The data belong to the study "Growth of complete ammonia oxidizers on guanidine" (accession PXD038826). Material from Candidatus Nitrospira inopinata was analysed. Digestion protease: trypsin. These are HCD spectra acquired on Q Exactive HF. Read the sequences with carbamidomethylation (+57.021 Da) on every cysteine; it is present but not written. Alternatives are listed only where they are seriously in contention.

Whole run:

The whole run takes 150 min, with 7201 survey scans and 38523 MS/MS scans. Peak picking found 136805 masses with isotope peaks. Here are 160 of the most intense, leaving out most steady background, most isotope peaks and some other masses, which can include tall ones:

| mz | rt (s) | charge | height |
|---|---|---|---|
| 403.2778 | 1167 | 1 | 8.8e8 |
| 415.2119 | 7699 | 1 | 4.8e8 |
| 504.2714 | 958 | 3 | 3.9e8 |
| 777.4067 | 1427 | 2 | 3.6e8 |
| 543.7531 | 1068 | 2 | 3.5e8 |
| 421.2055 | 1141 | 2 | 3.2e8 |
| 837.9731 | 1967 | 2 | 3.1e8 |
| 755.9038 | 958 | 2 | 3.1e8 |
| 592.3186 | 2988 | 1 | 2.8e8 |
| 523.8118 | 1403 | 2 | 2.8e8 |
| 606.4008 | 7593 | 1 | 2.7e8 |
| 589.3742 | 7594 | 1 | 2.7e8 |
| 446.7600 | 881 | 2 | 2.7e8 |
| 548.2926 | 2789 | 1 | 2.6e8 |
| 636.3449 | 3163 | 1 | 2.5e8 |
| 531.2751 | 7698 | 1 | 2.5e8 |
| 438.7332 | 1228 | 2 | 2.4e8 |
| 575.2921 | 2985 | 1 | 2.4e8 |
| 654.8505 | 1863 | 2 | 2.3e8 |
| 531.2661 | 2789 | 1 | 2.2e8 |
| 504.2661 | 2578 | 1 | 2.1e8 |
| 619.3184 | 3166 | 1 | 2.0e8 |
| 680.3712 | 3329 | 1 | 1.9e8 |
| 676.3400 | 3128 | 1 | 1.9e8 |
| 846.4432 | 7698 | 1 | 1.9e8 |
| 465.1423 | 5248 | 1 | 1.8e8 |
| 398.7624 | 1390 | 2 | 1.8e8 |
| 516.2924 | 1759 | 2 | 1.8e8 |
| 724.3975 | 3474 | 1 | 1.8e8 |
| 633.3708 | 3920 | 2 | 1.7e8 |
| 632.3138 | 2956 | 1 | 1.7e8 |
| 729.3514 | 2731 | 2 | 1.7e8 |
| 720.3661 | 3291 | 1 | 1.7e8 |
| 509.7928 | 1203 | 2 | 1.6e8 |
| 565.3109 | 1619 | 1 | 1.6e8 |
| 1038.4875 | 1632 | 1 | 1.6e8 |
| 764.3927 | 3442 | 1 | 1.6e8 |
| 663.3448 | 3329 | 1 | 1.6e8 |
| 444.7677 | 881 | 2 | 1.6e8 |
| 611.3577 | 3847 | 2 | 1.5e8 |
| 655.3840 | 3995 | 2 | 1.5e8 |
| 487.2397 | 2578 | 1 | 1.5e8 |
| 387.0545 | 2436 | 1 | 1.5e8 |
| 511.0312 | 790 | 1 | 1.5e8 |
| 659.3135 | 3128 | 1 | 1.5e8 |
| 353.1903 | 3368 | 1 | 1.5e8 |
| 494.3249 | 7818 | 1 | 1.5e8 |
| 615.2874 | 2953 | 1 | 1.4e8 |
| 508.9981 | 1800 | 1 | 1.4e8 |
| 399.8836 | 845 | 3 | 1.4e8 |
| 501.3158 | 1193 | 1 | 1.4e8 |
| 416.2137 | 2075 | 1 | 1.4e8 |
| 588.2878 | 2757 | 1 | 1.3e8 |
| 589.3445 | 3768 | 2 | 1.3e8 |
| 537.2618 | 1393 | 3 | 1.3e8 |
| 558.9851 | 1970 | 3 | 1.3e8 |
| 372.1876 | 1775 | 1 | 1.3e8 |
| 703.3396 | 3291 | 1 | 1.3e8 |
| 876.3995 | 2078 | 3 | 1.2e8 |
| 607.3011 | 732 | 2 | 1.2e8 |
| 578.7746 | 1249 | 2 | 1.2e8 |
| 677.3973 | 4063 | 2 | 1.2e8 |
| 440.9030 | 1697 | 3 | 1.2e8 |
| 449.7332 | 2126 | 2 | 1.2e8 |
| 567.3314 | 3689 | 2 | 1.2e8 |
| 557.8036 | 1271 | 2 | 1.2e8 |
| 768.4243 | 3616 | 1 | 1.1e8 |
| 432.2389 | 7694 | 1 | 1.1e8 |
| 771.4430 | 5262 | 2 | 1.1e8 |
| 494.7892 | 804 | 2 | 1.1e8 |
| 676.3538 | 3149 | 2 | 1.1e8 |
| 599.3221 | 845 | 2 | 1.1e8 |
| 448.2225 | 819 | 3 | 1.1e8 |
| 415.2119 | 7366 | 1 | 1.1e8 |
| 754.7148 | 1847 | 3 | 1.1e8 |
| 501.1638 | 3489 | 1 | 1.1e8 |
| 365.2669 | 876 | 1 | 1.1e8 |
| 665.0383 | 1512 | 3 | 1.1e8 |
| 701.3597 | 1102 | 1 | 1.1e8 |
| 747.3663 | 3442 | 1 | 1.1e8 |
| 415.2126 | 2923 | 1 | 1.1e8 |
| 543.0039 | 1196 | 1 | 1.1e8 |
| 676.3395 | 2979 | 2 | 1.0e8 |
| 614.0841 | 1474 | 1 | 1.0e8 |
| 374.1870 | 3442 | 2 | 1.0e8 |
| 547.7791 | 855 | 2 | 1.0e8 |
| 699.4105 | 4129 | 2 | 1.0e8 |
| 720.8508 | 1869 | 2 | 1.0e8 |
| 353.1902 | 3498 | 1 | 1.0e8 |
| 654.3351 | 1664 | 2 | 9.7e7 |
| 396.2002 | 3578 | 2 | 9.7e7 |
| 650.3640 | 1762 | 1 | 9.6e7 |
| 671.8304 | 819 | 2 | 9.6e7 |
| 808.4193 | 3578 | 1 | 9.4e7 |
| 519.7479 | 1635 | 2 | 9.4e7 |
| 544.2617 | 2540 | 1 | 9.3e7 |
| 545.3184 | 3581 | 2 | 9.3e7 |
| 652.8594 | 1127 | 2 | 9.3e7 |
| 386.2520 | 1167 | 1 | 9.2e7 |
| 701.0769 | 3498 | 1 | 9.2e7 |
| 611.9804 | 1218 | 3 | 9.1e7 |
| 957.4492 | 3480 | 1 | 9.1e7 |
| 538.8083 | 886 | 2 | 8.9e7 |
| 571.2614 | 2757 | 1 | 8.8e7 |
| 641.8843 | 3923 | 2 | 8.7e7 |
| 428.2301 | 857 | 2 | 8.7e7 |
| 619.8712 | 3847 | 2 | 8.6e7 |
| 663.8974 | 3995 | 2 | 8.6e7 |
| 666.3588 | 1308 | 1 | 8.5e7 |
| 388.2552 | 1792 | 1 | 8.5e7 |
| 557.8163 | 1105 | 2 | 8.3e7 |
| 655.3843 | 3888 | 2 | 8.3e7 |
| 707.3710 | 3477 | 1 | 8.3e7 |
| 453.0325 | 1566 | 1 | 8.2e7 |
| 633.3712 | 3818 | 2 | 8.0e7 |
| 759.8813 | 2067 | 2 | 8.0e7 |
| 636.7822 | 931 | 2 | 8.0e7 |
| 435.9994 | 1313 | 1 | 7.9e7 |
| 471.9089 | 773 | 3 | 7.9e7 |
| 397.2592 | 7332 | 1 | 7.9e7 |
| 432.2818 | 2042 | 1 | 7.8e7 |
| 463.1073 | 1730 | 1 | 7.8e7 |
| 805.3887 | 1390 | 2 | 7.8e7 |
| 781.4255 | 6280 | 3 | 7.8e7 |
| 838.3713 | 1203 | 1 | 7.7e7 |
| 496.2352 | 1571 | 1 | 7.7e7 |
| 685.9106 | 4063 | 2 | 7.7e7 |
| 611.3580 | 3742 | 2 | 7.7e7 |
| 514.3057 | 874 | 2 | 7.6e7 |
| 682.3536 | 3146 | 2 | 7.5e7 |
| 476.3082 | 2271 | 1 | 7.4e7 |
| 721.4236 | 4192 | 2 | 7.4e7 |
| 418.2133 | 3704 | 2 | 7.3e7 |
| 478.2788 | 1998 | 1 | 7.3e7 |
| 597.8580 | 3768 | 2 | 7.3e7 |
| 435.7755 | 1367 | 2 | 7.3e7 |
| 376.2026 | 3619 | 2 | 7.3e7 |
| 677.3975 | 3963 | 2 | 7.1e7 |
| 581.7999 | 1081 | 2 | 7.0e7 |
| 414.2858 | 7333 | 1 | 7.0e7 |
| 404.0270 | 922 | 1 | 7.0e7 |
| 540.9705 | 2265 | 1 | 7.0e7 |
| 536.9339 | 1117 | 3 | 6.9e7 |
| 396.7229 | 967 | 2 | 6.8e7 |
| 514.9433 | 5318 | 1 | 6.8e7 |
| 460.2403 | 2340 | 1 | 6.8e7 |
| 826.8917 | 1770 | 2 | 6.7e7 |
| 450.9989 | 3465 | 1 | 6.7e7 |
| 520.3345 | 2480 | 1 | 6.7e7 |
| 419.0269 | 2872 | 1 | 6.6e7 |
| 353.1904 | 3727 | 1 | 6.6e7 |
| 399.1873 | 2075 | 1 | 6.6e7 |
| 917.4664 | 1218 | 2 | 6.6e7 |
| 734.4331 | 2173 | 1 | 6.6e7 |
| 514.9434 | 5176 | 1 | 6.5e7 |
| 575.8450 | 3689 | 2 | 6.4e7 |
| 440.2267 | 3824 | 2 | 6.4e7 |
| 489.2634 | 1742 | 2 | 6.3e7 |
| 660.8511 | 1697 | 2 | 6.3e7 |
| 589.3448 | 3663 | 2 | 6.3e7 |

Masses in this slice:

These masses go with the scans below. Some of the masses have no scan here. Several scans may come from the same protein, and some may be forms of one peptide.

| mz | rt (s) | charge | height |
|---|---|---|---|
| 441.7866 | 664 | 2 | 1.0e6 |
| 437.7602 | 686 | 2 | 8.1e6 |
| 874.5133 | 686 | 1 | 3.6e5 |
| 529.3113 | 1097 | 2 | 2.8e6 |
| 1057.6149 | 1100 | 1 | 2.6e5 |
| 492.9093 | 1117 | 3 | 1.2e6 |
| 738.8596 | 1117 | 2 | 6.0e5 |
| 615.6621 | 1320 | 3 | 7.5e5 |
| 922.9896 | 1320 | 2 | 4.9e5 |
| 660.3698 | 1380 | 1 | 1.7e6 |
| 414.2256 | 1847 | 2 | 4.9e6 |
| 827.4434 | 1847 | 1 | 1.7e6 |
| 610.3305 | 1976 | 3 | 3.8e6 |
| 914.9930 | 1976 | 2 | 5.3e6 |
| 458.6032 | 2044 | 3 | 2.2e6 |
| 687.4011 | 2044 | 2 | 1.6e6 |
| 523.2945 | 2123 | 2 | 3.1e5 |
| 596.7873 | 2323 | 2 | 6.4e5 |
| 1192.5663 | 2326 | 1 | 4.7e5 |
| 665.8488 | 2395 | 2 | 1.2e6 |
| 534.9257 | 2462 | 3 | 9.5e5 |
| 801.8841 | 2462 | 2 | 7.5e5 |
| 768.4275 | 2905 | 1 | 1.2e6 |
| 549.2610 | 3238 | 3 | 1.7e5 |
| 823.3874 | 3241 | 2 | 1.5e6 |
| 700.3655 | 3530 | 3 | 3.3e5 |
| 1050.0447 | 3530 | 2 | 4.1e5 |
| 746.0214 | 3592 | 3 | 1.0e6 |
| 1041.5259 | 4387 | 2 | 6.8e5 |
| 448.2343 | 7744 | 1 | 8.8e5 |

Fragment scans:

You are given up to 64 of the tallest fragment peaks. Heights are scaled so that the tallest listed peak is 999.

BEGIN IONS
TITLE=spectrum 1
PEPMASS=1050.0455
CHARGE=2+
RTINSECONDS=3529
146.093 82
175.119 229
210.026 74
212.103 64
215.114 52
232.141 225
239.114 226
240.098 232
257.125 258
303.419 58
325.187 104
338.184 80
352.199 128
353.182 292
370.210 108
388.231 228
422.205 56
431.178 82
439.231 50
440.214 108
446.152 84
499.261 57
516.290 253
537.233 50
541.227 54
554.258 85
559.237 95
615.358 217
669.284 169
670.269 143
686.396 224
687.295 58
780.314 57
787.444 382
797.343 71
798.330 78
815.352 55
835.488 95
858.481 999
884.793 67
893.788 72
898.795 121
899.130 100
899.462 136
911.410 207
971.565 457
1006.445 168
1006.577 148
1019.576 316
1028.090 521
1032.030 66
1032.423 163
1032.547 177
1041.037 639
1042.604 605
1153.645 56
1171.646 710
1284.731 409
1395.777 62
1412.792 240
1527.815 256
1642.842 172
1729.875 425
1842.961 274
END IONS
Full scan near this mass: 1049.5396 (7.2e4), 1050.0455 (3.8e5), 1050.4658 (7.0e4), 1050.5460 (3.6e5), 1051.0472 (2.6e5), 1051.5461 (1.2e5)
Suggested sequence: QQLSDDQLEAIATAVQGVGR
How sure: 0.99
Also possible: none
Annotated peaks:
175.119 → y1+
215.114 → y2-NH3+
232.141 → y2+
239.114 → b2-H2O+
240.098 → b2-NH3+
257.125 → b2+
352.199 → b3-H2O+
353.182 → b3-NH3+
370.210 → b3+
388.231 → y4+
431.178 → internal LSDD
439.231 → b4-H2O+
440.214 → b4-NH3+
446.152 → internal SDDQ
499.261 → y5-NH3+
516.290 → y5+
554.258 → b5-H2O+
615.358 → y6+
669.284 → b6-H2O+
670.269 → b6-NH3+
686.396 → y7+
687.295 → b6+
787.444 → y8+
797.343 → b7-H2O+
798.330 → b7-NH3+
815.352 → b7+
858.481 → y9+
911.410 → b8-NH3+
971.565 → y10+
1041.037 → precursor-H2O++
1042.604 → y11+
1153.645 → y12-H2O+
1171.646 → y12+
1284.731 → y13+
1412.792 → y14+
1527.815 → y15+
1642.842 → y16+
1729.875 → y17+
1842.961 → y18+

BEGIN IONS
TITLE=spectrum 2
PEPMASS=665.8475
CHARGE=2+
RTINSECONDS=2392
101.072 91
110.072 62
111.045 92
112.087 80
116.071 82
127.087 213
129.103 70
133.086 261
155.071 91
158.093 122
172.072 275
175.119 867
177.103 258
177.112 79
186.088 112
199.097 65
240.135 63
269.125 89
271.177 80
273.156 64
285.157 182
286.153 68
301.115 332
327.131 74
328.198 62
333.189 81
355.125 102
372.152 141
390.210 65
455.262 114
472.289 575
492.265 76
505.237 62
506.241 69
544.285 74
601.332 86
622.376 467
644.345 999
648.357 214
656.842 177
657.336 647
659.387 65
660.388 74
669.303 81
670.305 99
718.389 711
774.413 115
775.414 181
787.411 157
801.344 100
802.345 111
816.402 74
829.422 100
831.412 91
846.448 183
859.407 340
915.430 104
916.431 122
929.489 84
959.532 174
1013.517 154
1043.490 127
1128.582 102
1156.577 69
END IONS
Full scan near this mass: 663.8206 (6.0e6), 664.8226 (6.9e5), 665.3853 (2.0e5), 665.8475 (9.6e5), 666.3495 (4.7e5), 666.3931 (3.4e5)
Suggested sequence: ANDALQPFLADR
How sure: 0.80
Also possible: none
Annotated peaks:
101.072 → imm Q
112.087 → imm R-NH3
158.093 → a2+
175.119 → y1+
186.088 → b2+
301.115 → b3+
355.125 → b4-NH3+
372.152 → b4+
656.842 → precursor-H2O++
657.336 → precursor-NH3++
718.389 → y6+
829.422 → y7-NH3+
846.448 → y7+
959.532 → y8+

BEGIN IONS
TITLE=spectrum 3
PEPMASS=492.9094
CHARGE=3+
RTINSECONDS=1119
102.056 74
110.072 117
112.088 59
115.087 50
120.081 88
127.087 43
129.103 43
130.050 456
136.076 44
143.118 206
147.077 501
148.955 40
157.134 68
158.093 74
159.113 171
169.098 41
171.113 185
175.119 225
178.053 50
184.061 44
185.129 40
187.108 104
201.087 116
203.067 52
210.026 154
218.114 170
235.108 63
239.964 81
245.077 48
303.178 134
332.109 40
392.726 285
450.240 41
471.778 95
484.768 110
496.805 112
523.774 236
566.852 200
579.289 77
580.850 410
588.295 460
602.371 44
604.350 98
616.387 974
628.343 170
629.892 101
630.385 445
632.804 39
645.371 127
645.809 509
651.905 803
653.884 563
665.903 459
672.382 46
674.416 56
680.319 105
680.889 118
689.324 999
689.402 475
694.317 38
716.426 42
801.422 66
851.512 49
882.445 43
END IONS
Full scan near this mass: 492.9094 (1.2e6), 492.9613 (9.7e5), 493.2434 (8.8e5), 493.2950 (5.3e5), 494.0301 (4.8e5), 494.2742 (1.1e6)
Suggested sequence: VSDEFDRPVEAGR
How sure: 0.99
Also possible: none
Annotated peaks:
102.056 → imm E
112.088 → imm R-NH3
120.081 → imm F
158.093 → y1-NH3+
159.113 → a2+
169.098 → b2-H2O+
175.119 → y1+
187.108 → b2+
303.178 → y3+
332.109 → internal SDE
392.726 → y7++
450.240 → y8++
523.774 → y9++
579.289 → y10-H2O++
588.295 → y10++
628.343 → y6+
645.809 → y11++
680.319 → y12-H2O++
689.324 → y12++
882.445 → y8-NH3+

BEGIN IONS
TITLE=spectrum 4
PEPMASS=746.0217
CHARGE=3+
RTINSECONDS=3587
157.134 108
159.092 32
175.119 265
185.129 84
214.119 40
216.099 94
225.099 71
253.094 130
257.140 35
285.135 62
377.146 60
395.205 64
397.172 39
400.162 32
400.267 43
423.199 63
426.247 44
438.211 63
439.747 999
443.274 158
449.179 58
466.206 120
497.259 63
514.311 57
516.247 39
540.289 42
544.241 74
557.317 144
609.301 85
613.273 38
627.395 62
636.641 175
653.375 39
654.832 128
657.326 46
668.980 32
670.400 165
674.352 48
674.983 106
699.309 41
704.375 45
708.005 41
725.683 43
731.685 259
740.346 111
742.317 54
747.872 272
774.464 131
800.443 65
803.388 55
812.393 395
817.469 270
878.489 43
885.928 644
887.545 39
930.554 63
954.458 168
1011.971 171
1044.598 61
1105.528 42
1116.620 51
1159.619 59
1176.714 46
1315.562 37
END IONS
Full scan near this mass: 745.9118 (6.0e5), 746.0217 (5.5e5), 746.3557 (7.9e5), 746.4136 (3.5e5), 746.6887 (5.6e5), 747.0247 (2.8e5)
Suggested sequence: (carb)-AVDHFEWSVEDIRSFAER
How sure: 0.85
Also possible: none
Annotated peaks:
159.092 → imm W
175.119 → y1+
214.119 → b2+
225.099 → internal DH-CO
253.094 → internal DH
257.140 → internal HF-CO
285.135 → internal HF
400.162 → internal DHF
438.211 → a4+
439.747 → y7++
466.206 → b4+
497.259 → y8++
609.301 → y5+
613.273 → b5+
636.641 → y15+++
654.832 → y11++
674.983 → y16+++
708.005 → y17+++
740.346 → precursor-NH3+++
742.317 → b6+
747.872 → y12++
803.388 → y13-H2O++
812.393 → y13++
878.489 → y7+
885.928 → y14++
954.458 → y15++
1011.971 → y16++
1105.528 → y9-NH3+

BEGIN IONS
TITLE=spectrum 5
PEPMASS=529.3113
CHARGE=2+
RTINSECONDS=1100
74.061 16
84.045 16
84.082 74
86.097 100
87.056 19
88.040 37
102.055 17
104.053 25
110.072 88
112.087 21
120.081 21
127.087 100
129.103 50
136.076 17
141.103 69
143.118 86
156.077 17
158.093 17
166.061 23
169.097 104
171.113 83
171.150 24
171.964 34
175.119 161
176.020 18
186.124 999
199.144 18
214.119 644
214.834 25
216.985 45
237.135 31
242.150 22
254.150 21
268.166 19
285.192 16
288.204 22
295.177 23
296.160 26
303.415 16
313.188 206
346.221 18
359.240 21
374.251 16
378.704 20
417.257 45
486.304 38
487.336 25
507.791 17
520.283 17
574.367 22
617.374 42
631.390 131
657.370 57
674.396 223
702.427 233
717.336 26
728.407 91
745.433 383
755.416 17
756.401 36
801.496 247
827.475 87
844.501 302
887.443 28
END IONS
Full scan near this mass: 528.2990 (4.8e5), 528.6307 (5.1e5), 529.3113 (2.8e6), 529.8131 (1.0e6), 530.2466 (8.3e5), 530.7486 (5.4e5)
Suggested sequence: NVVAGSLAK(carb)R
How sure: 0.90
Also possible: none
Annotated peaks:
86.097 → imm L/I
87.056 → a1+
112.087 → imm R-NH3
143.118 → internal VA-CO
158.093 → y1-NH3+
171.113 → internal VA
171.150 → internal VV-CO
175.119 → y1+
186.124 → a2+
199.144 → internal VV
214.119 → b2+
285.192 → a3+
295.177 → b3-H2O+
296.160 → b3-NH3+
313.188 → b3+
346.221 → y2+
417.257 → y3+
617.374 → y5+
657.370 → y6-NH3+
674.396 → y6+
728.407 → y7-NH3+
745.433 → y7+
827.475 → y8-NH3+
844.501 → y8+

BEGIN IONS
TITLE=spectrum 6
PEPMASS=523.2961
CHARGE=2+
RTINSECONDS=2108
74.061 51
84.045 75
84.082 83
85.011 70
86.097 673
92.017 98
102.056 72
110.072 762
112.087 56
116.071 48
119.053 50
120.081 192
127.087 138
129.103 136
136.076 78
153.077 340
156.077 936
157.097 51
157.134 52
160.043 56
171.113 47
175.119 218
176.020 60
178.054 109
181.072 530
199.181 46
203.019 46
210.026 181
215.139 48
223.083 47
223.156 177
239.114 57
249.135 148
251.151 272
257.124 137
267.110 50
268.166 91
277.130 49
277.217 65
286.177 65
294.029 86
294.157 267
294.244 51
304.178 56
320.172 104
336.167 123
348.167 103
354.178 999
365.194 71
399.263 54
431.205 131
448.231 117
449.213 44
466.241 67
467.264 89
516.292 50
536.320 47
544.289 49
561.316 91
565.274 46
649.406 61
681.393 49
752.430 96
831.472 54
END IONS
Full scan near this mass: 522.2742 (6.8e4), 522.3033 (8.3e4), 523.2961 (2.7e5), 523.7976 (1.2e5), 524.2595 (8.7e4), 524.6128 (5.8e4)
Suggested sequence: (carb)-HLATIIPTH
How sure: 0.90
Also possible: none
Annotated peaks:
74.061 → imm T
86.097 → imm L/I
110.072 → imm H
153.077 → a1+
156.077 → y1+
181.072 → b1+
215.139 → internal TI
239.114 → y2-H2O+
257.124 → y2+
268.166 → internal LAT-H2O
286.177 → internal LAT
294.157 → b2+
336.167 → y3-H2O+
354.178 → y3+
365.194 → b3+
399.263 → internal LATI
448.231 → b4-H2O+
466.241 → b4+
467.264 → y4+
561.316 → b5-H2O+
681.393 → y6+
752.430 → y7+

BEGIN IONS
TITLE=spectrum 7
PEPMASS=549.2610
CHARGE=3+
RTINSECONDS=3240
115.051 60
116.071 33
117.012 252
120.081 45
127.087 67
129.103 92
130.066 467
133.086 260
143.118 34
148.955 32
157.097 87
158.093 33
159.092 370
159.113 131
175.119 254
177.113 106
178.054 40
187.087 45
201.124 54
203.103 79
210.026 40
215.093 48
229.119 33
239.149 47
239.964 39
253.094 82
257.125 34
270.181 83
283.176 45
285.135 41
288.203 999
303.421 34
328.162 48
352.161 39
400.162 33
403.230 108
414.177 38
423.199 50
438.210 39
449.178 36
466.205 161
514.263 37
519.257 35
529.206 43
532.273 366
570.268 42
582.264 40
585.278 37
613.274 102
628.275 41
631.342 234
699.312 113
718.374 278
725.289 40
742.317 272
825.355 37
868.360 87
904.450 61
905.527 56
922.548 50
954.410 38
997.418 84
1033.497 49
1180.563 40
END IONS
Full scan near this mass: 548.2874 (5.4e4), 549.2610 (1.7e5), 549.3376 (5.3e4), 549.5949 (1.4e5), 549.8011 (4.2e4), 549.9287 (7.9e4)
Relative to scan 4, the neutral mass is about 590.28 Da lighter. Shared peaks include scan 4's b4+, b5+, b6+ and y1+. Shifted by that mass: that scan's y7+ to 288.203 (y2+ here).
Suggested sequence: (carb)-AVDHFEWSVEDIR
How sure: 0.85
Also possible: none
Annotated peaks:
115.051 → b1+
120.081 → imm F
158.093 → y1-NH3+
159.092 → imm W
175.119 → y1+
201.124 → internal VE-CO
229.119 → internal VE
253.094 → internal DH
285.135 → internal HF
288.203 → y2+
352.161 → internal VDH
400.162 → internal DHF
403.230 → y3+
414.177 → internal HFE
438.210 → a4+
466.205 → b4+
514.263 → y4-H2O+
529.206 → internal DHFE
532.273 → y4+
585.278 → a5+
613.274 → b5+
631.342 → y5+
718.374 → y6+
742.317 → b6+
904.450 → y7+
997.418 → b8-H2O+
1033.497 → y8+
1180.563 → y9+

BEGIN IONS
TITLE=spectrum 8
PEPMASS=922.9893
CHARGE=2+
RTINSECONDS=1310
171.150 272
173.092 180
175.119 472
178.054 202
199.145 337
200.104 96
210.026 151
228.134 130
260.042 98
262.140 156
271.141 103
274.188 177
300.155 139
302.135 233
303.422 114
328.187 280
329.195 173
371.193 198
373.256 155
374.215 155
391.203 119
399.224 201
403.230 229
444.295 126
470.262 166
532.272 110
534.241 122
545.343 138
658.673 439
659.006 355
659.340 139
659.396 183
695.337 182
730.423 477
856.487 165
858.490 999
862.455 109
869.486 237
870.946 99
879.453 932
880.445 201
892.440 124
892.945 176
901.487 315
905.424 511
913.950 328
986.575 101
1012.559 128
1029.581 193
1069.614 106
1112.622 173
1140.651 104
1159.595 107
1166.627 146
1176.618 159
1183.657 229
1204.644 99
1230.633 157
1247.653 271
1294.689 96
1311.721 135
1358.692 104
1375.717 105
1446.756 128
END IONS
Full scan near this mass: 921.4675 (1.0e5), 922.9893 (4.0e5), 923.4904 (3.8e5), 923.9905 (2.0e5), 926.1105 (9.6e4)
Suggested sequence: VVEAAQAM(ox)K(carb)QANTAVVR
How sure: 0.90
Also possible: none
Annotated peaks:
171.150 → a2+
175.119 → y1+
199.145 → b2+
271.141 → internal AAQ
274.188 → y2+
300.155 → internal VEA
328.187 → b3+
371.193 → internal VEAA
373.256 → y3+
399.224 → b4+
444.295 → y4+
470.262 → b5+
545.343 → y5+
730.423 → y7+
858.490 → y8+
1012.559 → y9-NH3+
1029.581 → y9+
1112.622 → y10-CH4SO+
1159.595 → y10-NH3+
1176.618 → y10+
1183.657 → y11-CH4SO+
1230.633 → y11-NH3+
1247.653 → y11+
1311.721 → y12-CH4SO+
1358.692 → y12-NH3+
1375.717 → y12+
1446.756 → y13+

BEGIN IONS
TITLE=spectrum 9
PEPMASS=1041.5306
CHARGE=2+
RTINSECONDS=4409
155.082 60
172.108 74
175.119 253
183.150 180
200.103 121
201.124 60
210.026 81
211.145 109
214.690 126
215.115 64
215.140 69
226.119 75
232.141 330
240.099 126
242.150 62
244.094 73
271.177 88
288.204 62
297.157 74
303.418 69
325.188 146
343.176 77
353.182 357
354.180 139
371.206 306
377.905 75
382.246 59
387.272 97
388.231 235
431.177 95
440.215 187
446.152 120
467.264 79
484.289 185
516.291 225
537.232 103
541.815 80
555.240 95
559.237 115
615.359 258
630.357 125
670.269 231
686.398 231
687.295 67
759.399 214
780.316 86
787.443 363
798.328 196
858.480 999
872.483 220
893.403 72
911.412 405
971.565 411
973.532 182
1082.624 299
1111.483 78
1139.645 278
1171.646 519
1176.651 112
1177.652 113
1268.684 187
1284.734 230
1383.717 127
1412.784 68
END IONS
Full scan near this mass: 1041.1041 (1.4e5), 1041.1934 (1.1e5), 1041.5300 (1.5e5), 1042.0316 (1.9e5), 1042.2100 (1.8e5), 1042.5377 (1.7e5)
Compared with scan 1, the neutral mass is about 17.03 Da lighter. Recurring here: that scan's y6+, y7+, y8+, y9+, y10+, y12+, y13+ and y14+. Shifted by that mass: that scan's b2+ to 240.099, b3+ to 353.182, b6+ to 670.269, b7+ to 798.328.
Suggested sequence: (pyro)-QQLSDDQLEAIATAVQGVGR
How sure: 0.99
Also possible: none
Annotated peaks:
175.119 → y1+
201.124 → internal LS
215.115 → y2-NH3+
232.141 → y2+
240.099 → b2+
242.150 → internal QL
244.094 → internal DQ
325.188 → a3+
353.182 → b3+
371.206 → y4-NH3+
388.231 → y4+
431.177 → internal LSDD
440.215 → b4+
446.152 → internal SDDQ
516.291 → y5+
537.232 → b5-H2O+
555.240 → b5+
615.359 → y6+
670.269 → b6+
686.398 → y7+
780.316 → b7-H2O+
787.443 → y8+
798.328 → b7+
858.480 → y9+
893.403 → b8-H2O+
911.412 → b8+
971.565 → y10+
1111.483 → b10+
1171.646 → y12+
1284.734 → y13+
1412.784 → y14+

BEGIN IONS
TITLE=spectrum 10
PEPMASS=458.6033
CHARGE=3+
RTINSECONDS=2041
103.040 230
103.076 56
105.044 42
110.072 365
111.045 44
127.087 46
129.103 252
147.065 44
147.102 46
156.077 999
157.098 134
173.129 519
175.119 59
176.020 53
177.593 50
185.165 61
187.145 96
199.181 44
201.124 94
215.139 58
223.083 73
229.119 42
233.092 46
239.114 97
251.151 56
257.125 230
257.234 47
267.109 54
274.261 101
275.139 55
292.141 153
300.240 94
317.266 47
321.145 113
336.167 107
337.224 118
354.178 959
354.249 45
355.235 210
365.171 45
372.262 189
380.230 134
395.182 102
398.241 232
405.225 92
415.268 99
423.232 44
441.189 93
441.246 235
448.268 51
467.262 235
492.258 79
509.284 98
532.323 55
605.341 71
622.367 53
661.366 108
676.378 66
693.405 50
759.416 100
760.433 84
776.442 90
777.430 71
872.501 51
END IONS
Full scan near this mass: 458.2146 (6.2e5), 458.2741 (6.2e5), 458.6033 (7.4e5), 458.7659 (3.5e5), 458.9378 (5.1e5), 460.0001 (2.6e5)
Relative to scan 6, the neutral mass is about 328.21 Da heavier. Recurring here: scan 6's y1+, y2+, y3+ and y4+. Moved by the same mass: that scan's b1+ to 509.284 (b4+ here), b2+ to 622.367 (b5+ here), b3+ to 693.405 (b6+ here).
Suggested sequence: SLK(carb)HLATIIPTH
How sure: 0.85
Also possible: none
Annotated peaks:
110.072 → imm H
156.077 → y1+
173.129 → a2+
177.593 → y3++
187.145 → internal TI-CO
201.124 → b2+
215.139 → internal TI
239.114 → y2-H2O+
251.151 → internal HL
257.125 → y2+
336.167 → y3-H2O+
354.178 → y3+
467.262 → y4+
492.258 → b4-NH3+
509.284 → b4+
605.341 → b5-NH3+
622.367 → b5+
676.378 → b6-NH3+
693.405 → b6+
776.442 → b7-H2O+
777.430 → b7-NH3+

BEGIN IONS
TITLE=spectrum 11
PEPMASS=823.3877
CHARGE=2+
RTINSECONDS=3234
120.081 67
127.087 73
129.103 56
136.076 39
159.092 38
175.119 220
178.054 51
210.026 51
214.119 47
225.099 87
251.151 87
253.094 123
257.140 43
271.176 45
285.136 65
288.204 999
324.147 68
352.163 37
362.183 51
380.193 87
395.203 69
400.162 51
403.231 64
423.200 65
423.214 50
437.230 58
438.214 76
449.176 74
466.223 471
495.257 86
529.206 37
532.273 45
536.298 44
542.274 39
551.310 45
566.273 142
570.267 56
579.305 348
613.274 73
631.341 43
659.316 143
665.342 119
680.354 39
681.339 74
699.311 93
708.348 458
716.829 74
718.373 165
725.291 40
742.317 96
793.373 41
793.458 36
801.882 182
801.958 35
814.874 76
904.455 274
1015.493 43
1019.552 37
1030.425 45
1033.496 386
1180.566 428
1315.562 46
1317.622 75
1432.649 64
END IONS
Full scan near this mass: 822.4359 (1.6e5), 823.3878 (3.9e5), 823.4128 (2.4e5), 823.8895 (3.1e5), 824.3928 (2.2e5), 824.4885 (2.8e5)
Same neutral mass as scan 7, in a different charge state and at about the same time. Recurring here: scan 7's y2+, y3+, y4+, y5+, y6+, y7+, y8+ and y9+.
Suggested sequence: (carb)-AVDHFEWSVEDIR
How sure: 0.80
Also possible: none
Annotated peaks:
120.081 → imm F
159.092 → imm W
175.119 → y1+
214.119 → b2+
225.099 → internal DH-CO
253.094 → internal DH
257.140 → internal HF-CO
271.176 → y2-NH3+
285.136 → internal HF
288.204 → y2+
352.163 → internal VDH
400.162 → internal DHF
403.231 → y3+
529.206 → internal DHFE
532.273 → y4+
613.274 → b5+
631.341 → y5+
659.316 → y10++
716.829 → y11++
718.373 → y6+
742.317 → b6+
814.874 → precursor-NH3++
904.455 → y7+
1015.493 → y8-H2O+
1033.496 → y8+
1180.566 → y9+
1317.622 → y10+
1432.649 → y11+

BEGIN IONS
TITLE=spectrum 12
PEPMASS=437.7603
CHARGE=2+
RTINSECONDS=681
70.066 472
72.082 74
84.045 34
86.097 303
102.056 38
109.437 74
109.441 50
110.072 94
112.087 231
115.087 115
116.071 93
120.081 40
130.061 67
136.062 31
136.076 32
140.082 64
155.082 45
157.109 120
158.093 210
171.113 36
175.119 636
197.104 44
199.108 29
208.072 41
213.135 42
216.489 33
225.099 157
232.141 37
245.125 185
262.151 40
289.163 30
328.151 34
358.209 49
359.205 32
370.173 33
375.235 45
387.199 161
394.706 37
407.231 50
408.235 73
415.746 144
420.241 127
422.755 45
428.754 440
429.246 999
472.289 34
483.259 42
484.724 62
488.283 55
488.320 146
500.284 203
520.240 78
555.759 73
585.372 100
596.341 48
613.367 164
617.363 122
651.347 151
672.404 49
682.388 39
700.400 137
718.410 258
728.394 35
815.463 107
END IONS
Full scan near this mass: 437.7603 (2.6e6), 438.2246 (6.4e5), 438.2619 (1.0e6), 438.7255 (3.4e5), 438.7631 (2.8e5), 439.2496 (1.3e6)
Suggested sequence: RTEILSR
How sure: 0.99
Also possible: none
Annotated peaks:
84.045 → imm E-H2O
86.097 → imm L/I
102.056 → imm E
112.087 → imm R-NH3
157.109 → y1-H2O+
158.093 → y1-NH3+
175.119 → y1+
245.125 → y2-NH3+
262.151 → y2+
358.209 → y3-NH3+
359.205 → a3+
370.173 → b3-NH3+
375.235 → y3+
387.199 → b3+
428.754 → precursor-H2O++
429.246 → precursor-NH3++
472.289 → a4+
483.259 → b4-NH3+
488.320 → y4+
500.284 → b4+
585.372 → a5+
596.341 → b5-NH3+
613.367 → b5+
617.363 → y5+
672.404 → a6+
682.388 → b6-H2O+
700.400 → b6+
718.410 → y6+

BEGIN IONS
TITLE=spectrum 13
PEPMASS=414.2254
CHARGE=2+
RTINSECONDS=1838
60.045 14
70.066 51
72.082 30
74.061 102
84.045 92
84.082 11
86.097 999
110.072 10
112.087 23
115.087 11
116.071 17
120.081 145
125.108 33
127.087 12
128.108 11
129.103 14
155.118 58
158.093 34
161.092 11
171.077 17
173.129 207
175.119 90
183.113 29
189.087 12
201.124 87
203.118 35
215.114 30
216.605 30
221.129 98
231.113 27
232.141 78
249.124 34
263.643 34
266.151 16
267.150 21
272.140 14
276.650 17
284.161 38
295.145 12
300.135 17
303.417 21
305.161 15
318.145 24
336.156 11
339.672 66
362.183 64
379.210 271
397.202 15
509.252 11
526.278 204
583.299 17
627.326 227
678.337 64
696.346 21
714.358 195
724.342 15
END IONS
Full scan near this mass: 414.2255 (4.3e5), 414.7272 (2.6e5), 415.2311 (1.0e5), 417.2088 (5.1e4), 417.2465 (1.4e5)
Suggested sequence: LSTFFGR
How sure: 0.99
Also possible: none
Annotated peaks:
60.045 → imm S
74.061 → imm T
86.097 → imm L/I
112.087 → imm R-NH3
120.081 → imm F
158.093 → y1-NH3+
161.092 → internal ST-CO
171.077 → internal ST-H2O
173.129 → a2+
175.119 → y1+
183.113 → b2-H2O+
189.087 → internal ST
201.124 → b2+
215.114 → y2-NH3+
221.129 → internal TF-CO
231.113 → internal TF-H2O
232.141 → y2+
249.124 → internal TF
263.643 → y4++
267.150 → internal FF-CO
284.161 → b3-H2O+
295.145 → internal FF
305.161 → y5-H2O++
318.145 → internal STF-H2O
336.156 → internal STF
362.183 → y3-NH3+
379.210 → y3+
509.252 → y4-NH3+
526.278 → y4+
627.326 → y5+
696.346 → y6-H2O+
714.358 → y6+

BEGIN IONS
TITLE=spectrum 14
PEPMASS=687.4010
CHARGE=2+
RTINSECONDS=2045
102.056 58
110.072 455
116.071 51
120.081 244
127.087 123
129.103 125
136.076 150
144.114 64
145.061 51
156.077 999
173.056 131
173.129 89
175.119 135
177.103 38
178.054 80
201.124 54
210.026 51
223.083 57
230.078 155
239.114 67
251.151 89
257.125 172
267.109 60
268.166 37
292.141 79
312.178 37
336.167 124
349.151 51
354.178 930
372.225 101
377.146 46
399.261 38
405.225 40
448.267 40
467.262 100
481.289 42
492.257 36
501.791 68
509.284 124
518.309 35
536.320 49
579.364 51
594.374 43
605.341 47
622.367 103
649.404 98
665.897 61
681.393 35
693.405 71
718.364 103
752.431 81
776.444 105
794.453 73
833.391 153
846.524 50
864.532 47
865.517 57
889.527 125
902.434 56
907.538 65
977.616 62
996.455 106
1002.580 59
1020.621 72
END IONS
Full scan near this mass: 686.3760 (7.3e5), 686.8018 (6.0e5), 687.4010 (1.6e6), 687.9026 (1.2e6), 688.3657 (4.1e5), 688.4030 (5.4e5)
The same neutral mass as scan 10, at another charge and at about the same time. Recurring here: that scan's b2+, b4+, b5+, b6+, y1+, y2+, y3+ and y4+.
Suggested sequence: SLK(carb)HLATIIPTH
How sure: 0.85
Also possible: none
Annotated peaks:
110.072 → imm H
156.077 → y1+
173.129 → a2+
201.124 → b2+
239.114 → y2-H2O+
251.151 → internal HL
257.125 → y2+
336.167 → y3-H2O+
354.178 → y3+
372.225 → b3+
399.261 → internal LATI
467.262 → y4+
481.289 → a4+
492.257 → b4-NH3+
501.791 → y9++
509.284 → b4+
594.374 → a5+
605.341 → b5-NH3+
622.367 → b5+
681.393 → y6+
693.405 → b6+
752.431 → y7+
776.444 → b7-H2O+
794.453 → b7+
865.517 → y8+
889.527 → b8-H2O+
907.538 → b8+
1002.580 → y9+
1020.621 → b9+

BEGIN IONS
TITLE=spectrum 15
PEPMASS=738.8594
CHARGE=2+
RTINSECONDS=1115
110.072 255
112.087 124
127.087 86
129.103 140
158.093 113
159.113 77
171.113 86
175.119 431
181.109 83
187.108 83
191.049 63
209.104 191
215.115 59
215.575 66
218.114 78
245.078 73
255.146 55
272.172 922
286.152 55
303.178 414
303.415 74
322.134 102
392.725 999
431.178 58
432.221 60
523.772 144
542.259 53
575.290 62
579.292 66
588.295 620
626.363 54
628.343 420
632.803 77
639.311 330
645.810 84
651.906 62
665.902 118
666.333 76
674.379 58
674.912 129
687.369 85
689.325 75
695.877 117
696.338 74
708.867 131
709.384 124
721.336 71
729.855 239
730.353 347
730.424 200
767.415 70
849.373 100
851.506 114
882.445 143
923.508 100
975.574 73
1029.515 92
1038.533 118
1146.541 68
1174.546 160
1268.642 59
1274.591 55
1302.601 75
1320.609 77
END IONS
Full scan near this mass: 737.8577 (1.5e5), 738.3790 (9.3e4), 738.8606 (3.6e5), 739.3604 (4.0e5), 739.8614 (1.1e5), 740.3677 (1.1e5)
Same neutral mass as scan 3, at another charge and at about the same time. The peaks in common include that scan's y1+, y3+, y6+, y7++, y9++, y10++, y11++ and y12++.
Suggested sequence: VSDEFDRPVEAGR
How sure: 0.99
Also possible: none
Annotated peaks:
112.087 → imm R-NH3
158.093 → y1-NH3+
159.113 → a2+
175.119 → y1+
187.108 → b2+
215.115 → y2-NH3+
245.078 → internal DE
286.152 → y3-NH3+
303.178 → y3+
392.725 → y7++
431.178 → b4+
432.221 → y4+
523.772 → y9++
579.292 → y10-H2O++
588.295 → y10++
628.343 → y6+
645.810 → y11++
689.325 → y12++
729.855 → precursor-H2O++
730.353 → precursor-H2O++ iso1
767.415 → y7-NH3+
849.373 → b7+
882.445 → y8-NH3+
1029.515 → y9-NH3+
1146.541 → a10+
1174.546 → b10+
1302.601 → b12+

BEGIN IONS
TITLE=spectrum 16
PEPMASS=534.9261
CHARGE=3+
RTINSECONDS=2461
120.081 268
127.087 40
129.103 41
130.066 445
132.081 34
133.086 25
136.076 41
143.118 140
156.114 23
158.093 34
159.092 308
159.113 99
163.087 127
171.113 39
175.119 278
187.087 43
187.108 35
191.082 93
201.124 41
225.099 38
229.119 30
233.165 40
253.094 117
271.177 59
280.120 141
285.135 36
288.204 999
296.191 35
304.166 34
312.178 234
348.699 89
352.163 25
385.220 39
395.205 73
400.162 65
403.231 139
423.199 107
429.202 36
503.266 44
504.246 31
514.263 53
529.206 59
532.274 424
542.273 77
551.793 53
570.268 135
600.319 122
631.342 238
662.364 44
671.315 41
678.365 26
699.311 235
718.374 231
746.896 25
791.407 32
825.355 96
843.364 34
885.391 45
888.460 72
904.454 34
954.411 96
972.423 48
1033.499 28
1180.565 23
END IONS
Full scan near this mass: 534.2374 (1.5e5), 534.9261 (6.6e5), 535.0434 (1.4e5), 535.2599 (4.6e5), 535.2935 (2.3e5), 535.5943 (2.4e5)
Against scan 7, the neutral mass is about 43.00 Da lighter. Shared peaks include scan 7's y2+, y3+, y4+, y5+, y6+, y7+, y8+ and y9+. Shifted by that mass: scan 7's b4+ to 423.199, b5+ to 570.268, b6+ to 699.311.
Suggested sequence: AVDHFEWSVEDIR
How sure: 0.99
Also possible: none
Annotated peaks:
120.081 → imm F
143.118 → a2+
158.093 → y1-NH3+
159.092 → imm W
159.113 → internal SV-CO
171.113 → b2+
175.119 → y1+
187.108 → internal SV
201.124 → internal VE-CO
225.099 → internal DH-CO
229.119 → internal VE
253.094 → internal DH
271.177 → y2-NH3+
285.135 → internal HF
288.204 → y2+
352.163 → internal VDH
385.220 → y3-H2O+
395.205 → a4+
400.162 → internal DHF
403.231 → y3+
423.199 → b4+
514.263 → y4-H2O+
529.206 → internal DHFE
532.274 → y4+
542.273 → a5+
570.268 → b5+
631.342 → y5+
671.315 → a6+
699.311 → b6+
718.374 → y6+
885.391 → b7+
904.454 → y7+
954.411 → b8-H2O+
972.423 → b8+
1033.499 → y8+
1180.565 → y9+

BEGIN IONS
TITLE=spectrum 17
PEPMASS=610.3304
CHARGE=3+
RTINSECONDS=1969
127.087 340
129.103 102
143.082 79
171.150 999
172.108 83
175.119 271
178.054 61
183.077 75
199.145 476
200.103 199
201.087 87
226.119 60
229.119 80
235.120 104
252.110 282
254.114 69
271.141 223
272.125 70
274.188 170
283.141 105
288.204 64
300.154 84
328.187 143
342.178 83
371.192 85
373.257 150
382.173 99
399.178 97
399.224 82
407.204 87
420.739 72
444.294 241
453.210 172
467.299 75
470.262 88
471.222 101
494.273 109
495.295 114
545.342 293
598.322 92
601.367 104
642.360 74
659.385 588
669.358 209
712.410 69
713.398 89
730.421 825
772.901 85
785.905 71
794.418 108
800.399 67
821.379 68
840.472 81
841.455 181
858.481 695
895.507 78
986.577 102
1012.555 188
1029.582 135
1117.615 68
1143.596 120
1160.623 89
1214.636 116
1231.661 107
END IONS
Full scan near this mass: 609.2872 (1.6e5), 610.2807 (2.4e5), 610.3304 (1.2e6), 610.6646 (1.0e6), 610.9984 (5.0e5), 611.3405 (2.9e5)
Suggested sequence: not identified

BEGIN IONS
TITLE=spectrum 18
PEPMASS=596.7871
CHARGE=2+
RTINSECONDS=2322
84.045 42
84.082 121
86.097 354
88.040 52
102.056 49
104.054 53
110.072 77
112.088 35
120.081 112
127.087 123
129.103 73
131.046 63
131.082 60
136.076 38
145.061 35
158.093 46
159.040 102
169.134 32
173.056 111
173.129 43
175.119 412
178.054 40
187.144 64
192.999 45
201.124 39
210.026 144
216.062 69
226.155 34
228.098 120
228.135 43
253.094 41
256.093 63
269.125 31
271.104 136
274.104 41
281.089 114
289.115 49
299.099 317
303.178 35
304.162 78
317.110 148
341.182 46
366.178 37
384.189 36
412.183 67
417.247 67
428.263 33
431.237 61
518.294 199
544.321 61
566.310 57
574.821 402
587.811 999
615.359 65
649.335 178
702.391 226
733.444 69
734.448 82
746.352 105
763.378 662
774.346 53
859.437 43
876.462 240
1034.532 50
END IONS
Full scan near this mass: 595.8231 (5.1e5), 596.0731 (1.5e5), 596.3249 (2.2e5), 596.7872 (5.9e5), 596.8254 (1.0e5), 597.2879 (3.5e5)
Suggested sequence: (carb)-DGTINMTIER
How sure: 0.85
Also possible: none
Annotated peaks:
84.045 → imm E-H2O
86.097 → imm L/I
88.040 → imm D
102.056 → imm E
104.054 → imm M
112.088 → imm R-NH3
131.046 → a1+
158.093 → y1-NH3+
159.040 → b1+
175.119 → y1+
216.062 → b2+
228.135 → internal IN
289.115 → a3+
299.099 → b3-H2O+
304.162 → y2+
317.110 → b3+
412.183 → b4-H2O+
417.247 → y3+
518.294 → y4+
649.335 → y5+
746.352 → y6-NH3+
763.378 → y6+
859.437 → y7-NH3+
876.462 → y7+
1034.532 → y9+

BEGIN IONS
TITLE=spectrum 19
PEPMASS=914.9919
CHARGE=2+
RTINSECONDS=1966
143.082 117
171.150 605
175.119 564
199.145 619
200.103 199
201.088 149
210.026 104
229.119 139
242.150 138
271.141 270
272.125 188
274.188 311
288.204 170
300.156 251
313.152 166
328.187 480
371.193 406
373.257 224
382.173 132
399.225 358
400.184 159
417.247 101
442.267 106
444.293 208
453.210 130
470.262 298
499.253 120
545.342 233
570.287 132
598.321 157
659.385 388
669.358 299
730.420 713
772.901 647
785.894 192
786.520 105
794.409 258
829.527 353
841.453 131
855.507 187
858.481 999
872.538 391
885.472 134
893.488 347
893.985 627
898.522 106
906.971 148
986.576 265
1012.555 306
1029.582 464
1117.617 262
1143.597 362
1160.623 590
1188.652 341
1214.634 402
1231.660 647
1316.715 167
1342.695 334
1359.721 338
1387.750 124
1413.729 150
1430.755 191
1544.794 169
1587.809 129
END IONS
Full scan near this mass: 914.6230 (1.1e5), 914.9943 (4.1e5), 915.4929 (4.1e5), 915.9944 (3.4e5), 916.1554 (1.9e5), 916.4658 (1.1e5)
Against scan 8, this peptide measures about 15.99 Da lighter. Shared peaks include scan 8's y1+, y2+, y3+, y4+, y5+, y7+, y8+ and y9+. Moved by the same mass: that scan's y10+ to 1160.623, y11+ to 1231.660, y12+ to 1359.721, y13+ to 1430.755.
Suggested sequence: VVEAAQAMK(carb)QANTAVVR
How sure: 0.90
Also possible: none
Annotated peaks:
143.082 → internal AA
171.150 → a2+
175.119 → y1+
199.145 → b2+
200.103 → internal AQ
201.088 → internal EA
229.119 → internal VE
271.141 → internal AAQ
272.125 → internal EAA
274.188 → y2+
300.156 → internal VEA
328.187 → b3+
371.193 → internal VEAA
373.257 → y3+
399.225 → b4+
400.184 → internal EAAQ
442.267 → a5+
444.293 → y4+
470.262 → b5+
545.342 → y5+
598.321 → b6+
659.385 → y6+
669.358 → b7+
730.420 → y7+
841.453 → y8-NH3+
858.481 → y8+
1012.555 → y9-NH3+
1029.582 → y9+
1143.597 → y10-NH3+
1160.623 → y10+
1214.634 → y11-NH3+
1231.660 → y11+
1342.695 → y12-NH3+
1359.721 → y12+
1413.729 → y13-NH3+
1430.755 → y13+

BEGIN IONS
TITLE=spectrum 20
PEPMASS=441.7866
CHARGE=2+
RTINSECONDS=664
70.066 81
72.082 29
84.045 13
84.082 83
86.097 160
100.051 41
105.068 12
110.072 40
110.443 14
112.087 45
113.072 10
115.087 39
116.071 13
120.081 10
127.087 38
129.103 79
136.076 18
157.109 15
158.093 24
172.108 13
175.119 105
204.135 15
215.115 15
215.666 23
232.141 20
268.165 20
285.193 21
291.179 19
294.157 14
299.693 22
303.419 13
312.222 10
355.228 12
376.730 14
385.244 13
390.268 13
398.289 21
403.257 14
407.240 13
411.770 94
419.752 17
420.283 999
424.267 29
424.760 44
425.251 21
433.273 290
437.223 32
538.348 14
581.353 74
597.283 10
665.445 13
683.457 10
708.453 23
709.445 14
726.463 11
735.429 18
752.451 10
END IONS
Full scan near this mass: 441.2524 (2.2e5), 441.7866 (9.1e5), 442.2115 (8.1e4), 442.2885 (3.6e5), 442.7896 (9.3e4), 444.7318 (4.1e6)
Suggested sequence: LK(carb)RPIGR
How sure: 0.85
Also possible: none
Annotated peaks:
70.066 → imm P
86.097 → imm L/I
112.087 → imm R-NH3
157.109 → y1-H2O+
158.093 → y1-NH3+
175.119 → y1+
215.115 → y2-NH3+
232.141 → y2+
268.165 → b2-NH3+
285.193 → b2+
291.179 → y5-NH3++
299.693 → y5++
376.730 → y6-NH3++
385.244 → y6++
424.267 → b3-NH3+
425.251 → y4-NH3+
433.273 → precursor-NH3++
538.348 → b4+
581.353 → y5-NH3+
708.453 → b6+
752.451 → y6-NH3+

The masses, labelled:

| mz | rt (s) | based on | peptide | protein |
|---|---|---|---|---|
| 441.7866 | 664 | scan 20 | LK(carb)RPIGR | Uncharacterized protein (A0A0S4KWE2) |
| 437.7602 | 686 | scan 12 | RTEILSR | Uncharacterized protein (A0A0S4KVQ9) |
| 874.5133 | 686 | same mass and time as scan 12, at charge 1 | RTEILSR | Uncharacterized protein (A0A0S4KVQ9) |
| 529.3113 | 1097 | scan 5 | NVVAGSLAK(carb)R | purC |
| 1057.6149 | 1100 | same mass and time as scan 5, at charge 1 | NVVAGSLAK(carb)R | purC |
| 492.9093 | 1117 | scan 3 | VSDEFDRPVEAGR | Uncharacterized protein (A0A0S4KWE2) |
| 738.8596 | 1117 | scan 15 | VSDEFDRPVEAGR | Uncharacterized protein (A0A0S4KWE2) |
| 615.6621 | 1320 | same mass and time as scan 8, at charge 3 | VVEAAQAM(ox)K(carb)QANTAVVR | Uncharacterized protein (A0A0S4KVQ9) |
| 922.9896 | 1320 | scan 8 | VVEAAQAM(ox)K(carb)QANTAVVR | Uncharacterized protein (A0A0S4KVQ9) |
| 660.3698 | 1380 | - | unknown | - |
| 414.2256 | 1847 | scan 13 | LSTFFGR | Heat shock protein, Hsp20 family (A0A0S4KQL3) |
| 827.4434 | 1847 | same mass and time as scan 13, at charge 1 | LSTFFGR | Heat shock protein, Hsp20 family (A0A0S4KQL3) |
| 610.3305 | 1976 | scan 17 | unknown | - |
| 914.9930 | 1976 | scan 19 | VVEAAQAMK(carb)QANTAVVR | Uncharacterized protein (A0A0S4KVQ9) |
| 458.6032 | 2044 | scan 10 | SLK(carb)HLATIIPTH | Uncharacterized protein (A0A0S4KVQ9) |
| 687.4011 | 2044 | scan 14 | SLK(carb)HLATIIPTH | Uncharacterized protein (A0A0S4KVQ9) |
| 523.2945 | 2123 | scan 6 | (carb)-HLATIIPTH | Uncharacterized protein (A0A0S4KVQ9) |
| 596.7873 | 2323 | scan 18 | (carb)-DGTINMTIER | Uncharacterized protein (A0A0S4KVQ9) |
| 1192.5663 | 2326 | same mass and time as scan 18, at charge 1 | (carb)-DGTINMTIER | Uncharacterized protein (A0A0S4KVQ9) |
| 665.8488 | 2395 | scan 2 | ANDALQPFLADR (uncertain) | purC, if the peptide is right |
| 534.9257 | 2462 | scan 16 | AVDHFEWSVEDIR | Uncharacterized protein (A0A0S4KVQ9) |
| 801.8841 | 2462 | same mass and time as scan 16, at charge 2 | AVDHFEWSVEDIR | Uncharacterized protein (A0A0S4KVQ9) |
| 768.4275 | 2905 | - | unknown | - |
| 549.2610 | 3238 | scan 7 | (carb)-AVDHFEWSVEDIR | Uncharacterized protein (A0A0S4KVQ9) |
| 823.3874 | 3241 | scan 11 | (carb)-AVDHFEWSVEDIR (uncertain) | Uncharacterized protein (A0A0S4KVQ9), if the peptide is right |
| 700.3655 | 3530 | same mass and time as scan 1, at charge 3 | QQLSDDQLEAIATAVQGVGR | Uncharacterized protein (A0A0S4KVQ9) |
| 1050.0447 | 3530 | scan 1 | QQLSDDQLEAIATAVQGVGR | Uncharacterized protein (A0A0S4KVQ9) |
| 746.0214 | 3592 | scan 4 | (carb)-AVDHFEWSVEDIRSFAER | Uncharacterized protein (A0A0S4KVQ9) |
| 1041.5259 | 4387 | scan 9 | (pyro)-QQLSDDQLEAIATAVQGVGR | Uncharacterized protein (A0A0S4KVQ9) |
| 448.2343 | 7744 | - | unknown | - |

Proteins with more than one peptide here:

- Scans 1, 4, 6, 7, 8, 9, 10, 12, 14, 16, 18 and 19: 8 peptides of Uncharacterized protein (NITINOP_1484, A0A0S4KVQ9, Candidatus Nitrospira). These scans cover residues 91-100, 175-194, 279-320 and 323-334 of its 334 residues. Scan 11 may belong here too.
- Scans 3, 15 and 20: 2 peptides of Uncharacterized protein (NITINOP_2733, A0A0S4KWE2, Candidatus Nitrospira). These scans cover residues 119-138 of its 140 residues.